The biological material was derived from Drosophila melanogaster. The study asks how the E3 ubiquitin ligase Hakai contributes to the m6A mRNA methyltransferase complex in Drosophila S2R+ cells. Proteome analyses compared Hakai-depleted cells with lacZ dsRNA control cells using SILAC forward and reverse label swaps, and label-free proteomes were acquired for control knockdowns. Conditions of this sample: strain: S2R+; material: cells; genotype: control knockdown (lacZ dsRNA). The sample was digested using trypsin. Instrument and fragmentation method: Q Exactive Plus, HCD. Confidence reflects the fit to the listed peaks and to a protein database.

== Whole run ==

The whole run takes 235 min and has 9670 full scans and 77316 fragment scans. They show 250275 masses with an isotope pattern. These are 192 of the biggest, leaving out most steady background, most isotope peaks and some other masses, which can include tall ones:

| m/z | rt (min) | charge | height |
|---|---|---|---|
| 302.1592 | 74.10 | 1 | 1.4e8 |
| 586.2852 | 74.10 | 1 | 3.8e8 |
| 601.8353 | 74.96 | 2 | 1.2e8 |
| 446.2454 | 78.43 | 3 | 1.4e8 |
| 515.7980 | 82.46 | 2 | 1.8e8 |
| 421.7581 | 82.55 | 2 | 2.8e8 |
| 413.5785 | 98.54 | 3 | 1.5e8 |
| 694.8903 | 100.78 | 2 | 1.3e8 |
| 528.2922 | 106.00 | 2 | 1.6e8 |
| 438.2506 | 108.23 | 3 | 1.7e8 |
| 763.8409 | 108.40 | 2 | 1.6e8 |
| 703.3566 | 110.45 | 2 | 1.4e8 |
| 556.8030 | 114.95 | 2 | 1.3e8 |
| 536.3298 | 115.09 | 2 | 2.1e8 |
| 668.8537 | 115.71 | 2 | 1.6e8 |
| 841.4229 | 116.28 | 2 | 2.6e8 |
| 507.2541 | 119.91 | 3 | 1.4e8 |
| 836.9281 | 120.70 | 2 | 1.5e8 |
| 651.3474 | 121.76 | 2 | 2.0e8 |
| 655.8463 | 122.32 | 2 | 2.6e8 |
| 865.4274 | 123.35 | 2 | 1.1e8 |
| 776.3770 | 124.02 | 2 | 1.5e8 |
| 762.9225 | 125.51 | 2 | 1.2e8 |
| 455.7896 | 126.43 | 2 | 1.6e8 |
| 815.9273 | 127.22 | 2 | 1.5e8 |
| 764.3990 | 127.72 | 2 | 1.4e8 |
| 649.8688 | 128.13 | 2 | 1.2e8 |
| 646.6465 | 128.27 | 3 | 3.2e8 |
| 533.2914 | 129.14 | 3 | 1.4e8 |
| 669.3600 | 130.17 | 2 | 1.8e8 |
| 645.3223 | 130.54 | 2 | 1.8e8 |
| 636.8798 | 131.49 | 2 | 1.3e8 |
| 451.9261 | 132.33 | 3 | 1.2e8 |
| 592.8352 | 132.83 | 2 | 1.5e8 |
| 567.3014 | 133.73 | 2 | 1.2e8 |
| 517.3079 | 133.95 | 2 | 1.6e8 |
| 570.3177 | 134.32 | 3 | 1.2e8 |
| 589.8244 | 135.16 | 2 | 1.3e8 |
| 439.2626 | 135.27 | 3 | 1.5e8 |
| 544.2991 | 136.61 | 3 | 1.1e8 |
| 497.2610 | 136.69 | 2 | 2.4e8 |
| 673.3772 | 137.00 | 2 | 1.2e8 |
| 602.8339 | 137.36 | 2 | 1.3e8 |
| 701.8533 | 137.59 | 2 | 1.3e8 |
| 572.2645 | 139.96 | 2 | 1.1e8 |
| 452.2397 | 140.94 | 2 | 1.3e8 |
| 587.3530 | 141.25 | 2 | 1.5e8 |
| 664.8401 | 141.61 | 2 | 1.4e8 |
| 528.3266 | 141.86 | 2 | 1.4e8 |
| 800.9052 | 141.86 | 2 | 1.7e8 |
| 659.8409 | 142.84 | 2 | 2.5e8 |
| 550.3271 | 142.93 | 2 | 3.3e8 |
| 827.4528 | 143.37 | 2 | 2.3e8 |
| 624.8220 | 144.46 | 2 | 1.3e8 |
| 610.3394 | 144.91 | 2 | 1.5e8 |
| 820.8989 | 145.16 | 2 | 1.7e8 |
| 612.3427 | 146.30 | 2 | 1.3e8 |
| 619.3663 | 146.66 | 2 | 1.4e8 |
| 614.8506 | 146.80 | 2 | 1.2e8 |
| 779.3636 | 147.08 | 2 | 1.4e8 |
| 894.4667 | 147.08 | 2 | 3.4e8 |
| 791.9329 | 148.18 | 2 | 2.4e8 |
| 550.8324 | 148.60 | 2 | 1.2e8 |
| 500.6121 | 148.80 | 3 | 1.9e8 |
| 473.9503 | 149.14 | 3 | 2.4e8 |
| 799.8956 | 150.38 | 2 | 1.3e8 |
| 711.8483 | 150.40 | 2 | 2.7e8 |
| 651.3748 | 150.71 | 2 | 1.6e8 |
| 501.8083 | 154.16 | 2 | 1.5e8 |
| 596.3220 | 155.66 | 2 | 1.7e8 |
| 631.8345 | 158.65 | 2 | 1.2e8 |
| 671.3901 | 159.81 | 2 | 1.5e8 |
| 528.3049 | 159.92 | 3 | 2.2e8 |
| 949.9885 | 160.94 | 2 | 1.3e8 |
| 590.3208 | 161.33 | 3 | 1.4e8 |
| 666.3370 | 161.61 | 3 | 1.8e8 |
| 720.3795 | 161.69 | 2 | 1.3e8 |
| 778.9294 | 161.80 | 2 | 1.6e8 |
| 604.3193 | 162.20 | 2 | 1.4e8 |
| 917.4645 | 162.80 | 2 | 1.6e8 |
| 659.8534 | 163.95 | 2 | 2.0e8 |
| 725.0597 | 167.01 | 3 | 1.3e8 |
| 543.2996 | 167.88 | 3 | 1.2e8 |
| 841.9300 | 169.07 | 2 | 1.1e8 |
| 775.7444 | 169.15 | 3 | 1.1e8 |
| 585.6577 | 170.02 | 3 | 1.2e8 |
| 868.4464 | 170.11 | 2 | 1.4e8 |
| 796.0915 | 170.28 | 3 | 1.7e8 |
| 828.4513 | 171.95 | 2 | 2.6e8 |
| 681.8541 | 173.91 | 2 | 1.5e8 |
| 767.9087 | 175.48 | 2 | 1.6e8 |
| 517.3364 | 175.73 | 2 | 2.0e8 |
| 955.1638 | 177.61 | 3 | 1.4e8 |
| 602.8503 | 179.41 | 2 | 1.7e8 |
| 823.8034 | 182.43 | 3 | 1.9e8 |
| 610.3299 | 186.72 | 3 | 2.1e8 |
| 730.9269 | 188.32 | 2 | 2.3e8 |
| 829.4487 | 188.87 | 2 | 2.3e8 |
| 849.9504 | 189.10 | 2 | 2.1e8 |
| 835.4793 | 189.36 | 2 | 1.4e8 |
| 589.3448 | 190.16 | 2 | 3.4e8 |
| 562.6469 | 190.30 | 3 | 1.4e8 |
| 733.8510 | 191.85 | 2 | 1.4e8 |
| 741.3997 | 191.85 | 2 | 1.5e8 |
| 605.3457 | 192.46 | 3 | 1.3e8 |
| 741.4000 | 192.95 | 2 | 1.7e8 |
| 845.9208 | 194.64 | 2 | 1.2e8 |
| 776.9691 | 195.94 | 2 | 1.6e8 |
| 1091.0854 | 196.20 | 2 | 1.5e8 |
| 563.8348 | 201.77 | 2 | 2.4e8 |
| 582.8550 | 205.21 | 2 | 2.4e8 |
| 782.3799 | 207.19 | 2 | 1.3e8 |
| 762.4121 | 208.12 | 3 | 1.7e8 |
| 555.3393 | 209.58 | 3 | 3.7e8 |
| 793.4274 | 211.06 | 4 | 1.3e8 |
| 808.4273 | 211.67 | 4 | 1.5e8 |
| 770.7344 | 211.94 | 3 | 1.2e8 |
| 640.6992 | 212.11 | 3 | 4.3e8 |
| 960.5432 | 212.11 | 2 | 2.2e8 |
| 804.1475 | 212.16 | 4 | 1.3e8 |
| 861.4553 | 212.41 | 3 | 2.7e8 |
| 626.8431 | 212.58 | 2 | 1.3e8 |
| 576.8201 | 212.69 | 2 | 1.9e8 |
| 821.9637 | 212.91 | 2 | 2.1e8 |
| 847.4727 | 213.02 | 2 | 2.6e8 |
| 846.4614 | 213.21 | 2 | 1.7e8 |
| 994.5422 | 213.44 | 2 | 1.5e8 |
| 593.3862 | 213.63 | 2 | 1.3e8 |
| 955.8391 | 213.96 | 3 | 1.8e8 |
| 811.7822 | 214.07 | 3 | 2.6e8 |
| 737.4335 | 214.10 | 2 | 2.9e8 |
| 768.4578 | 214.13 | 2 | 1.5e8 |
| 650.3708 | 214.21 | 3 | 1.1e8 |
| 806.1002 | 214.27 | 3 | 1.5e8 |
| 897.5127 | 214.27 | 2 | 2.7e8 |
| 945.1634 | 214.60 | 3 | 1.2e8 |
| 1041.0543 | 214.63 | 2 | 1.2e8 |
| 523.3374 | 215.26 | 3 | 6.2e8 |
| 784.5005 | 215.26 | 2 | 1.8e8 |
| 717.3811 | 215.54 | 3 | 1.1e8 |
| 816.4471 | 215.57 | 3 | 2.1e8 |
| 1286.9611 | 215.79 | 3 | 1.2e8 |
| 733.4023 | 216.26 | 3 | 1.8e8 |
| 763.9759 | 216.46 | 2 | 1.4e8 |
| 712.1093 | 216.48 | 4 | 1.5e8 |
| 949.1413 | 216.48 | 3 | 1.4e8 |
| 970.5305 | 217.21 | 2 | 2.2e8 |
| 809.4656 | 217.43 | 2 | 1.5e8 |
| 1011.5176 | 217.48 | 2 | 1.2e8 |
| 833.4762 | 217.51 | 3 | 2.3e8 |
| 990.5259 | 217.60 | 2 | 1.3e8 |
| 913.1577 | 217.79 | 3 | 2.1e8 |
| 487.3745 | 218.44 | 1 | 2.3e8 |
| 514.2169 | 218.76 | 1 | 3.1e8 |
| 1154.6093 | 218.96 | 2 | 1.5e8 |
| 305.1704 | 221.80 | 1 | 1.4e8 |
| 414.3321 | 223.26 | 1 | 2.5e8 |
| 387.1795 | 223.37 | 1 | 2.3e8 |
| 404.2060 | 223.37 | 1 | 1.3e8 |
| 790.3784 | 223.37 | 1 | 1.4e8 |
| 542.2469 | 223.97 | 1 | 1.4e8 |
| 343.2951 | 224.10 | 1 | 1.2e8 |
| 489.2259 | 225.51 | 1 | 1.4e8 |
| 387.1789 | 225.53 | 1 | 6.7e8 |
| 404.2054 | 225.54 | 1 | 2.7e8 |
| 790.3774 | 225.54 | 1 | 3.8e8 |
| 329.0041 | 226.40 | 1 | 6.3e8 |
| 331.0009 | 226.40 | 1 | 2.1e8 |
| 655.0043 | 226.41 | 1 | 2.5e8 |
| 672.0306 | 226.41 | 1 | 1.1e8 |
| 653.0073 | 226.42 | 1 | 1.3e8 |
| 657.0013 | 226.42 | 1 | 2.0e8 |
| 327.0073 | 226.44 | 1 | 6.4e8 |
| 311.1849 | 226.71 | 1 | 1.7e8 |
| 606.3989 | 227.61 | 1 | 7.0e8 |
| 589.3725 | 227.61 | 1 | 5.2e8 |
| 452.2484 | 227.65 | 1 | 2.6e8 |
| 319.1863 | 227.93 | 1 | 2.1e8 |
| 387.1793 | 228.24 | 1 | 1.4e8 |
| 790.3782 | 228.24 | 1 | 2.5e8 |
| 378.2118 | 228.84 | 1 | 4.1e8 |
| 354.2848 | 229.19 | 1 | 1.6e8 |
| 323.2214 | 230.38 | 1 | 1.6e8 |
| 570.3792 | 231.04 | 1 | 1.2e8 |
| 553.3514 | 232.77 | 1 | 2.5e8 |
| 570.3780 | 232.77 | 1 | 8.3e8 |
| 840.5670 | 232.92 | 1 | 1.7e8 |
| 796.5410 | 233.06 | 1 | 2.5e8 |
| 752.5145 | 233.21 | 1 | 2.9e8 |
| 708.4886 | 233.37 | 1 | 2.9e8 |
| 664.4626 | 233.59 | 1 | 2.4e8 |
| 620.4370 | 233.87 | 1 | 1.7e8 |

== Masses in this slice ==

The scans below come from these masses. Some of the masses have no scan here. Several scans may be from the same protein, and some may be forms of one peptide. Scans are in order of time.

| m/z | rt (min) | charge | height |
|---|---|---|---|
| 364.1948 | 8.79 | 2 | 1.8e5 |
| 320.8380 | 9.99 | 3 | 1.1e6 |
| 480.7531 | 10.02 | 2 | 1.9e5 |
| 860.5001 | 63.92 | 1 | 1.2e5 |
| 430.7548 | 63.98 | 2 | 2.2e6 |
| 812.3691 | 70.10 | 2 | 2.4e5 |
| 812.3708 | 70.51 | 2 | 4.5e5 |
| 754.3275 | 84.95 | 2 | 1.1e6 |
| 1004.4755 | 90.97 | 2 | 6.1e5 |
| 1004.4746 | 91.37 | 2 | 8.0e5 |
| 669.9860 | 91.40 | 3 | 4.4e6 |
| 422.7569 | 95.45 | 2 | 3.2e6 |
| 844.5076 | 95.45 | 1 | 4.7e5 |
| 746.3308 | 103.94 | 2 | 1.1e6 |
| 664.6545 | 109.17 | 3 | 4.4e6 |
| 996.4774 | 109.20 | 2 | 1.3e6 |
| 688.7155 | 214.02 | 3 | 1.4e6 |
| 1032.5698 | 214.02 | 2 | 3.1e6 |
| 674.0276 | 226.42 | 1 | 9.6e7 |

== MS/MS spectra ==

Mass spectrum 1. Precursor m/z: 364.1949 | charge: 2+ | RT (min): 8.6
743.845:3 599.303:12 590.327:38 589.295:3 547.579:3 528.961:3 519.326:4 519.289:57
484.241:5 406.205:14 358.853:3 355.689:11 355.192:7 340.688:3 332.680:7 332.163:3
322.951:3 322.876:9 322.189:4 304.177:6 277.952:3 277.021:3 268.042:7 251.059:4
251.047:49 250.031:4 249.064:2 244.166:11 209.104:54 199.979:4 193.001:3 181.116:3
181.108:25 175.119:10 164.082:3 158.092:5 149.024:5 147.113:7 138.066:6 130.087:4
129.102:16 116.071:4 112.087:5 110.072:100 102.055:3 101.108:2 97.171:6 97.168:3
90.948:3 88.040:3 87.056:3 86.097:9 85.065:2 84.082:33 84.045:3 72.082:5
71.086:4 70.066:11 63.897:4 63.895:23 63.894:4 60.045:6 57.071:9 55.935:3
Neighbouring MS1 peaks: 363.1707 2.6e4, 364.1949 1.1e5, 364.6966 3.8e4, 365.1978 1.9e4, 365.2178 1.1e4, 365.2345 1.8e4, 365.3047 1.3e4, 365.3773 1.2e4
Assignments:
- 175.119: y1 +R
- 406.205: y4 +GSS
- 519.289: y5 +I
- 590.327: y6 +A
- 209.104: b2 +HA
- 322.189: b3 +I
- 158.092: y1-NH3
- 304.177: b3-H2O
- 181.108: a2
- 355.192: prec-H2O 2+
- 60.045: immonium S
- 86.097: immonium L/I
- 110.072: immonium H
- 112.087: immonium R-NH3
Best hit: HAIGSSR, 95%

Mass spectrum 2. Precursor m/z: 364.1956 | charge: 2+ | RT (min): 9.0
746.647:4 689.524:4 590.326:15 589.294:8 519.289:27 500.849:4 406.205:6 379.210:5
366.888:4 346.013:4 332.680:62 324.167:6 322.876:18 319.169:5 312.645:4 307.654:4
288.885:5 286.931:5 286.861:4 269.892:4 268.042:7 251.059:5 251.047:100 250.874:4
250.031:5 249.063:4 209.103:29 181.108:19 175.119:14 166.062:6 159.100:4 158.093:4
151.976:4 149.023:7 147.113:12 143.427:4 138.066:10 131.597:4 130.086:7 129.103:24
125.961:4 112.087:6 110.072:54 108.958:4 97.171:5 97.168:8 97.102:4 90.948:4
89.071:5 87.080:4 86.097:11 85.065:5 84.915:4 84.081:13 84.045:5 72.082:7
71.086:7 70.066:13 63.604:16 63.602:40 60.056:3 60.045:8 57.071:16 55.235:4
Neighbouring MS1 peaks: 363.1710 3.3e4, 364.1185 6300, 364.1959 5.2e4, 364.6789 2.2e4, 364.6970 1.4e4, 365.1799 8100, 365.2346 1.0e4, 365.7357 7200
Same precursor as scan 1 and at about the same time. Recurring here: that scan's b2, y1, y4, y5 and y6.
Assignments:
- 175.119: y1 +R
- 406.205: y4 +GSS
- 519.289: y5 +I
- 590.326: y6 +A
- 209.103: b2 +HA
- 379.210: b4 +IG
- 158.093: y1-NH3
- 181.108: a2
- 60.045: immonium S
- 86.097: immonium L/I
- 110.072: immonium H
- 112.087: immonium R-NH3
Best hit: HAIGSSR, 99%

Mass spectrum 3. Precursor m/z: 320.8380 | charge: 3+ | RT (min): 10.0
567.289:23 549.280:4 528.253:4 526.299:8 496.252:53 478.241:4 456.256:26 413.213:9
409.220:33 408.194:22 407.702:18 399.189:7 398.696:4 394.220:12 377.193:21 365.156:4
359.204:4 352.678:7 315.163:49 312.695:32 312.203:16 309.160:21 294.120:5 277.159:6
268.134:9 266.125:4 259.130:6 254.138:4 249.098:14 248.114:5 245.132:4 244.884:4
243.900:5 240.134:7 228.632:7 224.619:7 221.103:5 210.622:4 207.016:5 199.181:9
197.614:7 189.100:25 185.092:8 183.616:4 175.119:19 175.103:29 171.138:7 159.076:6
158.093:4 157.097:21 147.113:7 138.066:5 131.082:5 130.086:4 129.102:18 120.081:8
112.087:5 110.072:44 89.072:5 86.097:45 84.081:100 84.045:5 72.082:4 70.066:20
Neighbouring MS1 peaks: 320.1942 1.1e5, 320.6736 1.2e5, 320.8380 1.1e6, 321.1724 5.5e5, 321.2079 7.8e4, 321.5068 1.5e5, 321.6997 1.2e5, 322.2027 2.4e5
Assignments:
- 175.119: y1 +R
- 409.220: y3 +SF
- 496.252: y4 +S
- 567.289: y5 +A
- 352.678: y6 2+ +H
- 394.220: b3 +KQH
- 197.614: b3 2+
- 158.093: y1-NH3
- 478.241: y4-H2O
- 549.280: y5-H2O
- 407.702: y7-H2O 2+
- 408.194: y7-NH3 2+
- 240.134: b2-NH3
- 120.081: b2-H2O 2+
- 377.193: b3-NH3
- 189.100: b3-NH3 2+
- 224.619: b4-NH3 2+
- 268.134: b5-NH3 2+
- 315.163: prec-NH3 3+
- 131.082: internal AS-CO
- 159.076: internal AS
- 266.125: internal QH
- 84.045: immonium Q-NH3
- 84.081: immonium K-NH3
- 110.072: immonium H
- 112.087: immonium R-NH3
Best hit: KQHASSFR, 99%

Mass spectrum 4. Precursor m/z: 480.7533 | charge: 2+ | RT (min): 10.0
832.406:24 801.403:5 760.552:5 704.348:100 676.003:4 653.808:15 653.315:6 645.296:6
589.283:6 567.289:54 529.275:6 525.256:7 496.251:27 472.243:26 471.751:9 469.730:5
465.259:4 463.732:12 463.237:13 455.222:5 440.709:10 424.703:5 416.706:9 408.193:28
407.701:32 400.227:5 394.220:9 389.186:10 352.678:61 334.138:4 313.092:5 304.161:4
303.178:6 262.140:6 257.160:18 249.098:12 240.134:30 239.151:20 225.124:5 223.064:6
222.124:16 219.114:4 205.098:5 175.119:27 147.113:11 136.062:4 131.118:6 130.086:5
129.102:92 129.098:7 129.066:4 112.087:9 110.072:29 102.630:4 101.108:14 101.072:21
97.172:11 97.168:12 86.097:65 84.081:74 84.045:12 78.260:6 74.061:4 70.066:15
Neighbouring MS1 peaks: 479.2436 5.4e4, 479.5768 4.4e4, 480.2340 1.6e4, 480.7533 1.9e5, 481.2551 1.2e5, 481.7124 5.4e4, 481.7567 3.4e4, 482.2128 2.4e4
Same neutral mass as scan 3, in a different charge state and at about the same time. The peaks in common include that scan's b3, y1, y4, y5 and y6 2+.
Assignments:
- 175.119: y1 +R
- 496.251: y4 +SSF
- 567.289: y5 +A
- 704.348: y6 +H
- 352.678: y6 2+
- 832.406: y7 +Q
- 416.706: y7 2+
- 257.160: b2 +KQ
- 394.220: b3 +H
- 465.259: b4 +A
- 407.701: y7-H2O 2+
- 408.193: y7-NH3 2+
- 239.151: b2-H2O
- 240.134: b2-NH3
- 101.108: a1
- 471.751: prec-H2O 2+
- 472.243: prec-NH3 2+
- 84.045: immonium Q-NH3
- 84.081: immonium K-NH3
- 101.072: immonium Q
- 110.072: immonium H
- 112.087: immonium R-NH3
Best hit: KQHASSFR, 99%

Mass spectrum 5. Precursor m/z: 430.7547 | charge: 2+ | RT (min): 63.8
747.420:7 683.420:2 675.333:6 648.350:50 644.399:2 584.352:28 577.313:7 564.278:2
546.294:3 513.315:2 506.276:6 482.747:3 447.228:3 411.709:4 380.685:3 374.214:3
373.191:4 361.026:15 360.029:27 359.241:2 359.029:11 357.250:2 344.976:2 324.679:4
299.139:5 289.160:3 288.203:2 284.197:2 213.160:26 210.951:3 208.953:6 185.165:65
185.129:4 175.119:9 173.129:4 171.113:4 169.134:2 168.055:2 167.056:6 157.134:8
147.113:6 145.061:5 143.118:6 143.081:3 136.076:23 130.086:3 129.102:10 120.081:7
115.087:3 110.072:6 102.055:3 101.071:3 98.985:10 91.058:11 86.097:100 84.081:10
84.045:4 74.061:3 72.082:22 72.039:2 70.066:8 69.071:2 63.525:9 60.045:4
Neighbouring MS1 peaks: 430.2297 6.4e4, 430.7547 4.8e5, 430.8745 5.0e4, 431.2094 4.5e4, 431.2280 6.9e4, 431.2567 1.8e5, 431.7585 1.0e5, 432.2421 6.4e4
Assignments:
- 175.119: y1 +R
- 288.203: y2 +L
- 359.241: y3 +A
- 506.276: y4 +M(ox)
- 577.313: y5 +A
- 289.160: y5 2+
- 648.350: y6 +A
- 324.679: y6 2+
- 747.420: y7 +V
- 374.214: y7 2+
- 213.160: b2 +IV
- 284.197: b3 +A
- 513.315: y5-CH4SO
- 584.352: y6-CH4SO
- 683.420: y7-CH4SO
- 185.165: a2
- 115.087: internal AA-CO
- 143.081: internal AA
- 143.118: internal VA-CO
- 157.134: internal AL-CO
- 171.113: internal VA
- 185.129: internal AL
- 72.082: immonium V
- 86.097: immonium L/I
Best hit: IVAAM(ox)ALR, 99%

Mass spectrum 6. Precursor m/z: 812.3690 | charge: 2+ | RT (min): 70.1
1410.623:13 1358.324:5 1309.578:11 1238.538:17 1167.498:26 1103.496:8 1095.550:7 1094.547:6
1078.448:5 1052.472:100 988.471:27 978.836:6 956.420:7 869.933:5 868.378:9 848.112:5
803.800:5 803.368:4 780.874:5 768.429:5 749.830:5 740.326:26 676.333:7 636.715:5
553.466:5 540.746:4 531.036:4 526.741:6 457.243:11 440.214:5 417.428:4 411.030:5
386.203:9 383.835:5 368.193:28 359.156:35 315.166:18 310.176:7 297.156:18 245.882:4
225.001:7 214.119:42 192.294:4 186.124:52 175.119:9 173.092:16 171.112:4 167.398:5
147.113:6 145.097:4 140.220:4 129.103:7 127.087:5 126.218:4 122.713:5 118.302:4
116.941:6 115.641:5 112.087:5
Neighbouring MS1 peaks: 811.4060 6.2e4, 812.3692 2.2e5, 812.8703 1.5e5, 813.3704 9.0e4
Assignments:
- 147.113: y1 +K
- 310.176: y2 +Y
- 740.326: y6
- 1052.472: y10
- 526.741: y10 2+
- 1167.498: y11 +D
- 1238.538: y12 +A
- 1309.578: y13 +A
- 1410.623: y14 +T
- 214.119: b2 +NV
- 315.166: b3 +T
- 386.203: b4 +A
- 457.243: b5 +A
- 129.103: y1-H2O
- 676.333: y6-CH4SO
- 988.471: y10-CH4SO
- 1103.496: y11-CH4SO
- 297.156: b3-H2O
- 368.193: b4-H2O
- 440.214: b5-NH3
- 186.124: a2
- 803.368: prec-H2O 2+
- 145.097: internal TA-CO
- 173.092: internal TA
- 359.156: internal TAAD
Best hit: NVTAADPSGAPM(ox)DAYK, 99%

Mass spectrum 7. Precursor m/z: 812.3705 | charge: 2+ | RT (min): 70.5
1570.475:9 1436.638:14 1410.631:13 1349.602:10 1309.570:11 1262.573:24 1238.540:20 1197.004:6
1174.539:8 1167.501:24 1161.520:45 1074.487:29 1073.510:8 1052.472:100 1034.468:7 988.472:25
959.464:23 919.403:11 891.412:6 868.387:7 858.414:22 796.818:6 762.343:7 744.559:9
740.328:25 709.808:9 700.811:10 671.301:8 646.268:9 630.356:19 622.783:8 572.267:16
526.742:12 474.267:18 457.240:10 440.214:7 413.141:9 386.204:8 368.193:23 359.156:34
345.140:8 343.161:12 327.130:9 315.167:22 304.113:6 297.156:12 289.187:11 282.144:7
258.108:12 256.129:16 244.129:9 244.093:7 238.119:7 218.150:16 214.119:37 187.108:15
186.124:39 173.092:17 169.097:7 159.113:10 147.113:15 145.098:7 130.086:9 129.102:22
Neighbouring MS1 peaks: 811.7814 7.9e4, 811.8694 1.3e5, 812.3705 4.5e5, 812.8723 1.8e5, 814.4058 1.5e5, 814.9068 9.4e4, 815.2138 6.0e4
The same precursor as scan 6 and at about the same time. The peaks in common include scan 6's y1, y6, y10, y10 2+, y11, y12, y13 and y14.
Assignments:
- 147.113: y1 +K
- 740.328: y6
- 868.387: y8 +GA
- 1052.472: y10 +PS
- 526.742: y10 2+
- 1167.501: y11 +D
- 1238.540: y12 +A
- 1309.570: y13 +A
- 1410.631: y14 +T
- 214.119: b2 +NV
- 315.167: b3 +T
- 386.204: b4 +A
- 457.240: b5 +A
- 572.267: b6 +D
- 129.102: y1-H2O
- 130.086: y1-NH3
- 988.472: y10-CH4SO
- 1034.468: y10-H2O
- 1174.539: y12-CH4SO
- 297.156: b3-H2O
- 368.193: b4-H2O
- 440.214: b5-NH3
- 186.124: a2
- 145.098: internal TA-CO
- 169.097: internal AP
- 173.092: internal TA
- 244.129: internal TAA
- 258.108: internal AAD
- 359.156: internal TAAD
Best hit: NVTAADPSGAPM(ox)DAYK, 99%

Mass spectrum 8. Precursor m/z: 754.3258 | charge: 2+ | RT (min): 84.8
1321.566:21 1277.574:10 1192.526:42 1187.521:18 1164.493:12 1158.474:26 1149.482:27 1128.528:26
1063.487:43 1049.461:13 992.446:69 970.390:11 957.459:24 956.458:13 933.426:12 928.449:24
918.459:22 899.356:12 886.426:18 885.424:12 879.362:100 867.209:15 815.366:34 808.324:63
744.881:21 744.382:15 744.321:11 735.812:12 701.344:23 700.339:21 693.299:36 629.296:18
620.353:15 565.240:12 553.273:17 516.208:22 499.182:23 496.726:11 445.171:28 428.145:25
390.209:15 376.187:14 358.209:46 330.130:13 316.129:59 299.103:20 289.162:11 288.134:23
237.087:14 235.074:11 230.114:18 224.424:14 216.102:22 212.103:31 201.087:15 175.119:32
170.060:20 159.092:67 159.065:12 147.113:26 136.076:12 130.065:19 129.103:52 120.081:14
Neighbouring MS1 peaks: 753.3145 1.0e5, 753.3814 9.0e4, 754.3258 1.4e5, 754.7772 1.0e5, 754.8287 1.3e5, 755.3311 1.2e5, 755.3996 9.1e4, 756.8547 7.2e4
Assignments:
- 175.119: y1 +R
- 289.162: y2 +N
- 565.240: y4 +EM(ox)
- 693.299: y5 +Q
- 808.324: y6 +D
- 879.362: y7 +A
- 992.446: y8 +L
- 496.726: y8 2+
- 1063.487: y9 +A
- 1192.526: y10 +E
- 1321.566: y11 +E
- 316.129: b2 +WE
- 445.171: b3 +E
- 516.208: b4 +A
- 629.296: b5 +L
- 744.321: y6-CH4SO
- 815.366: y7-CH4SO
- 928.449: y8-CH4SO
- 1128.528: y10-CH4SO
- 288.134: a2
- 201.087: internal EA
- 330.130: internal EEA
- 159.092: immonium W
Best hit: WEEALADQEM(ox)NR, 99%

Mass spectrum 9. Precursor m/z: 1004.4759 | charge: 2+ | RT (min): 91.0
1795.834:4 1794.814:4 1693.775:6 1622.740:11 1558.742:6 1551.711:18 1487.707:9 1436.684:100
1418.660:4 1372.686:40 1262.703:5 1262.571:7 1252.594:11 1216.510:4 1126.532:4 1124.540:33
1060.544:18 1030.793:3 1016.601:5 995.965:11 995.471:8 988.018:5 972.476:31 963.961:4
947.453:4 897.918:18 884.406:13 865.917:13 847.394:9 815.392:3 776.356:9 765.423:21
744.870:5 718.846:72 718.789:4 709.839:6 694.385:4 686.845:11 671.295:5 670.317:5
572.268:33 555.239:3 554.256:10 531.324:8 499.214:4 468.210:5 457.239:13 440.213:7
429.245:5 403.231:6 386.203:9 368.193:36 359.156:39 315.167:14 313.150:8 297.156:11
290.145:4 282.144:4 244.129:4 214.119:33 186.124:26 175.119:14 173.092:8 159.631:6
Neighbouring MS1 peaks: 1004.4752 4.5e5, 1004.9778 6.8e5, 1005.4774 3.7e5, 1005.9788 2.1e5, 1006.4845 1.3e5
Compared with scan 7, the neutral mass is about 384.21 Da heavier. Shared peaks include scan 7's b2, b3, b4, b5 and b6. Moved by the same mass, divided by the ion's charge: that scan's y1 to 531.324 (y4 here), y6 to 1124.540 (y9 here), y8 to 1252.594 (y11 here), y10 to 1436.684 (y13 here), y10 2+ to 718.846 (y13 2+ here).
Assignments:
- 175.119: y1 +R
- 290.145: y2 +D
- 403.231: y3 +L
- 531.324: y4 +K
- 694.385: y5 +Y
- 765.423: y6 +A
- 1124.540: y9 +PM(ox)D
- 1252.594: y11 +GA
- 670.317: y12 2+ +S
- 1436.684: y13 +P
- 718.846: y13 2+
- 1551.711: y14 +D
- 776.356: y14 2+
- 1622.740: y15 +A
- 1693.775: y16 +A
- 847.394: y16 2+
- 1794.814: y17 +T
- 897.918: y17 2+
- 947.453: y18 2+ +V
- 214.119: b2 +NV
- 315.167: b3 +T
- 386.203: b4 +A
- 457.239: b5 +A
- 572.268: b6 +D
- 884.406: b10
- 1060.544: y9-CH4SO
- 1372.686: y13-CH4SO
- 1418.660: y13-H2O
- 686.845: y13-CH4SO 2+
- 709.839: y13-H2O 2+
- 1487.707: y14-CH4SO
- 1558.742: y15-CH4SO
- 815.392: y16-CH4SO 2+
- 865.917: y17-CH4SO 2+
- 297.156: b3-H2O
- 368.193: b4-H2O
- 440.213: b5-NH3
- 554.256: b6-H2O
- 555.239: b6-NH3
- 186.124: a2
- 429.245: a5
- 972.476: prec-CH4SO 2+
- 995.471: prec-H2O 2+
- 995.965: prec-NH3 2+
- 173.092: internal TA
- 244.129: internal TAA
- 313.150: internal PSGA
- 359.156: internal TAAD
Best hit: NVTAADPSGAPM(ox)DAYKLDR, 99%

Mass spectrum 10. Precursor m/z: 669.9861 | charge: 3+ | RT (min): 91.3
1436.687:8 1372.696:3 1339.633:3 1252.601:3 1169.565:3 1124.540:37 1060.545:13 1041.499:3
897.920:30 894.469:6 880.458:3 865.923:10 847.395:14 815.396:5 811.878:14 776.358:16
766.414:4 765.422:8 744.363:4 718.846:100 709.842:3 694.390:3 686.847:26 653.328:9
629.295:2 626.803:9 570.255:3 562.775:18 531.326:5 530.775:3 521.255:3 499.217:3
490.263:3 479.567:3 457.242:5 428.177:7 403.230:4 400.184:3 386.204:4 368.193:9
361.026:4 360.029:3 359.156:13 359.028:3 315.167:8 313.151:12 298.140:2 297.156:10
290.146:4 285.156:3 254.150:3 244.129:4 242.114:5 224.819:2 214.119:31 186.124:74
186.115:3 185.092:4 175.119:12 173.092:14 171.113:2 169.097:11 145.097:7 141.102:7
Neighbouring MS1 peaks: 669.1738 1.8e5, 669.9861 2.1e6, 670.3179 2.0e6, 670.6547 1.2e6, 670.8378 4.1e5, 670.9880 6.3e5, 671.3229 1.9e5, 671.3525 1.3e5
Same neutral mass as scan 9, at another charge and at about the same time. The peaks in common include that scan's y6, y9, y11, y13, y13 2+, y14 2+, y16 2+ and y17 2+.
Assignments:
- 175.119: y1 +R
- 290.146: y2 +D
- 403.230: y3 +L
- 531.326: y4 +K
- 694.390: y5 +Y
- 765.422: y6 +A
- 880.458: y7 +D
- 1124.540: y9 +PM(ox)
- 562.775: y9 2+
- 1252.601: y11 +GA
- 626.803: y11 2+
- 1339.633: y12 +S
- 1436.687: y13 +P
- 718.846: y13 2+
- 776.358: y14 2+ +D
- 811.878: y15 2+ +A
- 847.395: y16 2+ +A
- 897.920: y17 2+ +T
- 214.119: b2 +NV
- 315.167: b3 +T
- 386.204: b4 +A
- 457.242: b5 +A
- 1060.545: y9-CH4SO
- 530.775: y9-CH4SO 2+
- 1372.696: y13-CH4SO
- 686.847: y13-CH4SO 2+
- 709.842: y13-H2O 2+
- 744.363: y14-CH4SO 2+
- 815.396: y16-CH4SO 2+
- 865.923: y17-CH4SO 2+
- 297.156: b3-H2O
- 298.140: b3-NH3
- 368.193: b4-H2O
- 186.124: a2
- 141.102: internal AP-CO
- 145.097: internal TA-CO
- 169.097: internal AP
- 173.092: internal TA
- 185.092: internal PS
- 242.114: internal PSG
- 244.129: internal TAA
- 313.151: internal PSGA
- 359.156: internal TAAD
Best hit: NVTAADPSGAPM(ox)DAYKLDR, 99%
Further peaks fit a co-eluting peptide: VAGAM(ox)QLYSVER/2 at m/z 670.34, with b2 171.113, y4 490.263, y5 653.328, y6 766.414, y7 894.469, y8 1041.499, y10 1169.565

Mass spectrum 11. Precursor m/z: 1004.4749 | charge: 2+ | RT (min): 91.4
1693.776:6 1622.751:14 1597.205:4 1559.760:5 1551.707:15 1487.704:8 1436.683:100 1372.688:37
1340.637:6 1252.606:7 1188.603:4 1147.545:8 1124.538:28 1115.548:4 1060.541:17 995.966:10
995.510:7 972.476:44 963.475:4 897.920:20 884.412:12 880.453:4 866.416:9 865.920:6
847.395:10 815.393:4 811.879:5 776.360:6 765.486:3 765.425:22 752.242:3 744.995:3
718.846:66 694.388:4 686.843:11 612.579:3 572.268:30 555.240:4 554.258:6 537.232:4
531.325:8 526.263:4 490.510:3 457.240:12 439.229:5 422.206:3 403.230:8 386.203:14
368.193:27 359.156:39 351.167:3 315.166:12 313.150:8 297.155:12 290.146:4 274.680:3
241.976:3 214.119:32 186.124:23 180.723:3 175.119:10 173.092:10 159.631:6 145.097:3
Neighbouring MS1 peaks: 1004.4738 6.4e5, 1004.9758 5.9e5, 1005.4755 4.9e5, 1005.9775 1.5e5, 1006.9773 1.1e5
Same neutral mass as scan 10, at another charge and at about the same time. Recurring here: that scan's y9, y11, y13, y13 2+, y14 2+, y15 2+, y16 2+ and y17 2+.
Assignments:
- 175.119: y1 +R
- 290.146: y2 +D
- 403.230: y3 +L
- 531.325: y4 +K
- 694.388: y5 +Y
- 765.425: y6 +A
- 880.453: y7 +D
- 1124.538: y9 +PM(ox)
- 1252.606: y11 +GA
- 1436.683: y13 +PS
- 718.846: y13 2+
- 1551.707: y14 +D
- 776.360: y14 2+
- 1622.751: y15 +A
- 811.879: y15 2+
- 1693.776: y16 +A
- 847.395: y16 2+
- 897.920: y17 2+ +T
- 214.119: b2 +NV
- 315.166: b3 +T
- 386.203: b4 +A
- 457.240: b5 +A
- 572.268: b6 +D
- 884.412: b10
- 1060.541: y9-CH4SO
- 1188.603: y11-CH4SO
- 1372.688: y13-CH4SO
- 686.843: y13-CH4SO 2+
- 1487.704: y14-CH4SO
- 815.393: y16-CH4SO 2+
- 865.920: y17-CH4SO 2+
- 297.155: b3-H2O
- 368.193: b4-H2O
- 439.229: b5-H2O
- 554.258: b6-H2O
- 555.240: b6-NH3
- 186.124: a2
- 972.476: prec-CH4SO 2+
- 995.966: prec-NH3 2+
- 145.097: internal TA-CO
- 173.092: internal TA
- 313.150: internal PSGA
- 359.156: internal TAAD
- 866.416: y17-CH4SO 2+ 13C
Best hit: NVTAADPSGAPM(ox)DAYKLDR, 99%

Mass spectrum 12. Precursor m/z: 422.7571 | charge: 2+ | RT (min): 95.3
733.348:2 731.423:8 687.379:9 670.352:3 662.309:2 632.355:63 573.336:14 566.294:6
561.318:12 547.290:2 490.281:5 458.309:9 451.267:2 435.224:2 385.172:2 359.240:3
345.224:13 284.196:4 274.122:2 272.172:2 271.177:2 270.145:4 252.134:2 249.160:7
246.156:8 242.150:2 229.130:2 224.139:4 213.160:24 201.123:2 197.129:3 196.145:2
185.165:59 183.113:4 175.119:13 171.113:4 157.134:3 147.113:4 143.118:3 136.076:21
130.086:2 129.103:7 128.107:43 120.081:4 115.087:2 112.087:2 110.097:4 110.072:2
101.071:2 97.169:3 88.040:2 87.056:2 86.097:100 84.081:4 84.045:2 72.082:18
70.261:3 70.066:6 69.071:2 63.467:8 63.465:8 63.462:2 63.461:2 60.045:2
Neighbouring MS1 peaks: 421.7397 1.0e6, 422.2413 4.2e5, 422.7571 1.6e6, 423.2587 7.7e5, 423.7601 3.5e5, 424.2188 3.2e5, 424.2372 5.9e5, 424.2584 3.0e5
Against scan 5, the neutral mass is about 16.00 Da lighter. The peaks in common include that scan's b2, b3, y1 and y3. Moved by the same mass: that scan's y4 to 490.281, y5 to 561.318, y6 to 632.355, y7 to 731.423.
Assignments:
- 175.119: y1 +R
- 359.240: y3 +AL
- 490.281: y4 +M
- 561.318: y5 +A
- 632.355: y6 +A
- 731.423: y7 +V
- 213.160: b2 +IV
- 284.196: b3 +A
- 271.177: y2-NH3
- 185.165: a2
- 143.118: internal VA-CO
- 171.113: internal VA
- 242.150: internal VAA
- 274.122: internal AAM
- 72.082: immonium V
- 86.097: immonium L/I
- 112.087: immonium R-NH3
Best hit: IVAAMALR, 98%

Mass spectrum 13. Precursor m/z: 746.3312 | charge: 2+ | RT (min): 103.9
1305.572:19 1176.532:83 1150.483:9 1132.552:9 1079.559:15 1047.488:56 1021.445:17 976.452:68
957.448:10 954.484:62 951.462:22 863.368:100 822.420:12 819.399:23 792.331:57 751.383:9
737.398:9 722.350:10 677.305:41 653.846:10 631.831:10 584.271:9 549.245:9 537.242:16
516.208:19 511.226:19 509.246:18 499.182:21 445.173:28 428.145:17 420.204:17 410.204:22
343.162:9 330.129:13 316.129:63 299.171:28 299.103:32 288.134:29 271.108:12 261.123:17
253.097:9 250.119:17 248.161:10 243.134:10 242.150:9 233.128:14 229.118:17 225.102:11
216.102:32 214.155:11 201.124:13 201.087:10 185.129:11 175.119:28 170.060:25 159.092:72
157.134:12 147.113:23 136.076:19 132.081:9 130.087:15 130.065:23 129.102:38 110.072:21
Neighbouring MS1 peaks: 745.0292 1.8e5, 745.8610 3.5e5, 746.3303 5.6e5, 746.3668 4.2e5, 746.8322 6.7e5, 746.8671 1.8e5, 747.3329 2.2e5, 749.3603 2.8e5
Against scan 8, the neutral mass is about 15.99 Da lighter. Recurring here: scan 8's b2, b3, b4 and y1. Moved by the same mass: that scan's y4 to 549.245, y5 to 677.305, y6 to 792.331, y7 to 863.368, y8 to 976.452.
Assignments:
- 175.119: y1 +R
- 420.204: y3 +MN
- 549.245: y4 +E
- 677.305: y5 +Q
- 792.331: y6 +D
- 863.368: y7 +A
- 976.452: y8 +L
- 1047.488: y9 +A
- 1176.532: y10 +E
- 1305.572: y11 +E
- 316.129: b2 +WE
- 445.173: b3 +E
- 516.208: b4 +A
- 288.134: a2
- 157.134: internal AL-CO
- 185.129: internal AL
- 201.087: internal EA
- 330.129: internal EEA
- 159.092: immonium W
Best hit: WEEALADQEMNR, 99%

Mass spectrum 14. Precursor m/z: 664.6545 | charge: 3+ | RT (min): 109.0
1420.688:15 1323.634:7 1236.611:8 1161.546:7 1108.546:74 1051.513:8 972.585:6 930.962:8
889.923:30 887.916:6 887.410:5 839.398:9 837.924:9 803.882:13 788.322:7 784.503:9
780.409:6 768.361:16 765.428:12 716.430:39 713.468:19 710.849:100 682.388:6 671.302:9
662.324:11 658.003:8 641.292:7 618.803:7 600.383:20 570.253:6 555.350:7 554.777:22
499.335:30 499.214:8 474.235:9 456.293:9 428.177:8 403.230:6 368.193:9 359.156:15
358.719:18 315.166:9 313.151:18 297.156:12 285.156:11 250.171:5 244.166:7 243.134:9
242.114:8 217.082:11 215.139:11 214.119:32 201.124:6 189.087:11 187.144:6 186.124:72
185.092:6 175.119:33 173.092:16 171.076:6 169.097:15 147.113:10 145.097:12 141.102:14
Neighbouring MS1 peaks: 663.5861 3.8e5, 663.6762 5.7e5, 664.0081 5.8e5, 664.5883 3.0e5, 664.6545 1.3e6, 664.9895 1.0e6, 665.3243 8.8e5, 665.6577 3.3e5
Compared with scan 11, the neutral mass is about 15.99 Da lighter. The peaks in common include scan 11's b2, b3, y1, y3 and y6. Moved by the same mass, divided by the ion's charge: that scan's y9 to 1108.546, y11 to 1236.611, y13 to 1420.688, y13 2+ to 710.849, y14 2+ to 768.361.
Assignments:
- 175.119: y1 +R
- 403.230: y3 +LD
- 765.428: y6 +AYK
- 1108.546: y9 +PMD
- 554.777: y9 2+
- 1236.611: y11 +GA
- 618.803: y11 2+
- 1323.634: y12 +S
- 662.324: y12 2+
- 1420.688: y13 +P
- 710.849: y13 2+
- 768.361: y14 2+ +D
- 803.882: y15 2+ +A
- 839.398: y16 2+ +A
- 889.923: y17 2+ +T
- 214.119: b2 +NV
- 315.166: b3 +T
- 297.156: b3-H2O
- 368.193: b4-H2O
- 186.124: a2
- 141.102: internal AP-CO
- 145.097: internal TA-CO
- 169.097: internal AP
- 173.092: internal TA
- 185.092: internal PS
- 201.124: internal VT
- 242.114: internal PSG
- 313.151: internal PSGA
- 359.156: internal TAAD
Best hit: NVTAADPSGAPMDAYKLDR, 99%

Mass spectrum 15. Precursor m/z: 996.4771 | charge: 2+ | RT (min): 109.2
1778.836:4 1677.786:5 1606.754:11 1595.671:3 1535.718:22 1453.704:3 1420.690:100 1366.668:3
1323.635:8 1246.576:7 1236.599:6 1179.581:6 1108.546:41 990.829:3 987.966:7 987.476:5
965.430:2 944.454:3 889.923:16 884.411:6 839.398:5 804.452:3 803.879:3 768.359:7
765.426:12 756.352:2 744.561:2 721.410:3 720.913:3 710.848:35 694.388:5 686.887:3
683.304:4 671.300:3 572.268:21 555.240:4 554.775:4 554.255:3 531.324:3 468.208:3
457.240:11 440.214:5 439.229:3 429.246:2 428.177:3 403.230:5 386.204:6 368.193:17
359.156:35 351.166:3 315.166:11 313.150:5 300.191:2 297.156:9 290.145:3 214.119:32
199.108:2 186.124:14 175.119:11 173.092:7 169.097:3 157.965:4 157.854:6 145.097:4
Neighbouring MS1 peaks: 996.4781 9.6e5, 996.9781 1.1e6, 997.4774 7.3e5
Same neutral mass as scan 14, at another charge and at about the same time. The peaks in common include scan 14's y11, y12, y13, y13 2+, y14 2+, y15 2+, y16 2+ and y17 2+.
Assignments:
- 175.119: y1 +R
- 290.145: y2 +D
- 403.230: y3 +L
- 531.324: y4 +K
- 694.388: y5 +Y
- 765.426: y6 +A
- 1108.546: y9 +PMD
- 554.775: y9 2+
- 1179.581: y10 +A
- 1236.599: y11 +G
- 1323.635: y12 +S
- 1420.690: y13 +P
- 710.848: y13 2+
- 1535.718: y14 +D
- 768.359: y14 2+
- 1606.754: y15 +A
- 803.879: y15 2+
- 1677.786: y16 +A
- 839.398: y16 2+
- 1778.836: y17 +T
- 889.923: y17 2+
- 214.119: b2 +NV
- 315.166: b3 +T
- 386.204: b4 +A
- 457.240: b5 +A
- 572.268: b6 +D
- 756.352: b8 +PS
- 884.411: b10 +GA
- 297.156: b3-H2O
- 368.193: b4-H2O
- 439.229: b5-H2O
- 440.214: b5-NH3
- 554.255: b6-H2O
- 555.240: b6-NH3
- 186.124: a2
- 429.246: a5
- 987.476: prec-H2O 2+
- 987.966: prec-NH3 2+
- 145.097: internal TA-CO
- 169.097: internal AP
- 173.092: internal TA
- 313.150: internal PSGA
- 359.156: internal TAAD
Best hit: NVTAADPSGAPMDAYKLDR, 99%

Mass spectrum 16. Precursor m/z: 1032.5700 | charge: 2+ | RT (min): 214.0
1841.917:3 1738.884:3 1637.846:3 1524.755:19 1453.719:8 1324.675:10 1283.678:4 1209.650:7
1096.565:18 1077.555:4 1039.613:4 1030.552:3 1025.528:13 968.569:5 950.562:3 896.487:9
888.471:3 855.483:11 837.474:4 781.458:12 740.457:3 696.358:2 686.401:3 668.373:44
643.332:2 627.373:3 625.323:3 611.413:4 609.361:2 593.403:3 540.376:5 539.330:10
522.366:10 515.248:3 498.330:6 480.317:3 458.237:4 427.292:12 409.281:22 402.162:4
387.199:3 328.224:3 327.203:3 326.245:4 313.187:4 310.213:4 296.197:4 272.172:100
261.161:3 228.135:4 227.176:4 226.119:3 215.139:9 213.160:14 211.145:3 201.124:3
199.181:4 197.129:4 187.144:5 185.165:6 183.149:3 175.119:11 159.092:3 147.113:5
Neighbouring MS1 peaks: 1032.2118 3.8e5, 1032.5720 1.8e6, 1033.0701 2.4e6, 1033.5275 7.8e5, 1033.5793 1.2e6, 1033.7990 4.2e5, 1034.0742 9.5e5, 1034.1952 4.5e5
Assignments:
- 175.119: y1 +R
- 272.172: y2 +P
- 387.199: y3 +D
- 458.237: y4 +A
- 668.373: y6 +PI
- 781.458: y7 +I
- 896.487: y8 +D
- 1025.528: y9 +E
- 1096.565: y10 +A
- 1209.650: y11 +L
- 1324.675: y12 +D
- 1453.719: y13 +E
- 1524.755: y14 +A
- 1637.846: y15 +I
- 1738.884: y16 +T
- 213.160: b2 +IV
- 326.245: b3 +I
- 427.292: b4 +T
- 540.376: b5 +I
- 611.413: b6 +A
- 740.457: b7 +E
- 855.483: b8 +D
- 968.569: b9 +L
- 1039.613: b10 +A
- 1283.678: b12 +ED
- 409.281: b4-H2O
- 522.366: b5-H2O
- 593.403: b6-H2O
- 837.474: b8-H2O
- 950.562: b9-H2O
- 185.165: a2
- 183.149: internal IP-CO
- 187.144: internal IT-CO
- 197.129: internal IT-H2O
- 211.145: internal IP
- 215.139: internal IT
- 310.213: internal ITI-H2O
- 328.224: internal ITI
Best hit: IVITIAEDLAEDIPIADPR, 90%

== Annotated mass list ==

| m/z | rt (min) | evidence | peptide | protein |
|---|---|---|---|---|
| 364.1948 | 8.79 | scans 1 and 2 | HAIGSSR | Nup133 |
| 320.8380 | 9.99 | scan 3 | KQHASSFR | Nup133 |
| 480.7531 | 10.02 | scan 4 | KQHASSFR | Nup133 |
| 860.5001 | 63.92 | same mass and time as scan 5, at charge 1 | IVAAM(ox)ALR | Nup133 |
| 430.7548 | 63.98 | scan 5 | IVAAM(ox)ALR | Nup133 |
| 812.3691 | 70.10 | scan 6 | NVTAADPSGAPM(ox)DAYK | Nup133 |
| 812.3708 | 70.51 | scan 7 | NVTAADPSGAPM(ox)DAYK | Nup133 |
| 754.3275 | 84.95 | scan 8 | WEEALADQEM(ox)NR | Nup133 |
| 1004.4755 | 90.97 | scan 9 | NVTAADPSGAPM(ox)DAYKLDR | Nup133 |
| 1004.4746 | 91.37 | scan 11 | NVTAADPSGAPM(ox)DAYKLDR | Nup133 |
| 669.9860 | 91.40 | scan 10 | NVTAADPSGAPM(ox)DAYKLDR | Nup133 |
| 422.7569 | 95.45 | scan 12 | IVAAMALR | Nup133 |
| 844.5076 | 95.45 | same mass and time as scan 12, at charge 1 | IVAAMALR | Nup133 |
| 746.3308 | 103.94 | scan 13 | WEEALADQEMNR | Nup133 |
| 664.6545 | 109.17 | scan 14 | NVTAADPSGAPMDAYKLDR | Nup133 |
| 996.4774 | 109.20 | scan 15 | NVTAADPSGAPMDAYKLDR | Nup133 |
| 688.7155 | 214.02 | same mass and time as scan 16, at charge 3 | IVITIAEDLAEDIPIADPR | Nup133 |
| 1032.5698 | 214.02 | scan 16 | IVITIAEDLAEDIPIADPR | Nup133 |
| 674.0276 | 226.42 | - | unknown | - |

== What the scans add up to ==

- Scans 1, 2, 3, 4, 5, 6, 7, 8, 9, 10, 11, 12, 13, 14, 15 and 16: 7 peptides of Nuclear pore complex protein Nup133 (Nup133, Q9VCW3). These scans cover residues 583-639, 694-701 and 791-798 of its 1200 residues.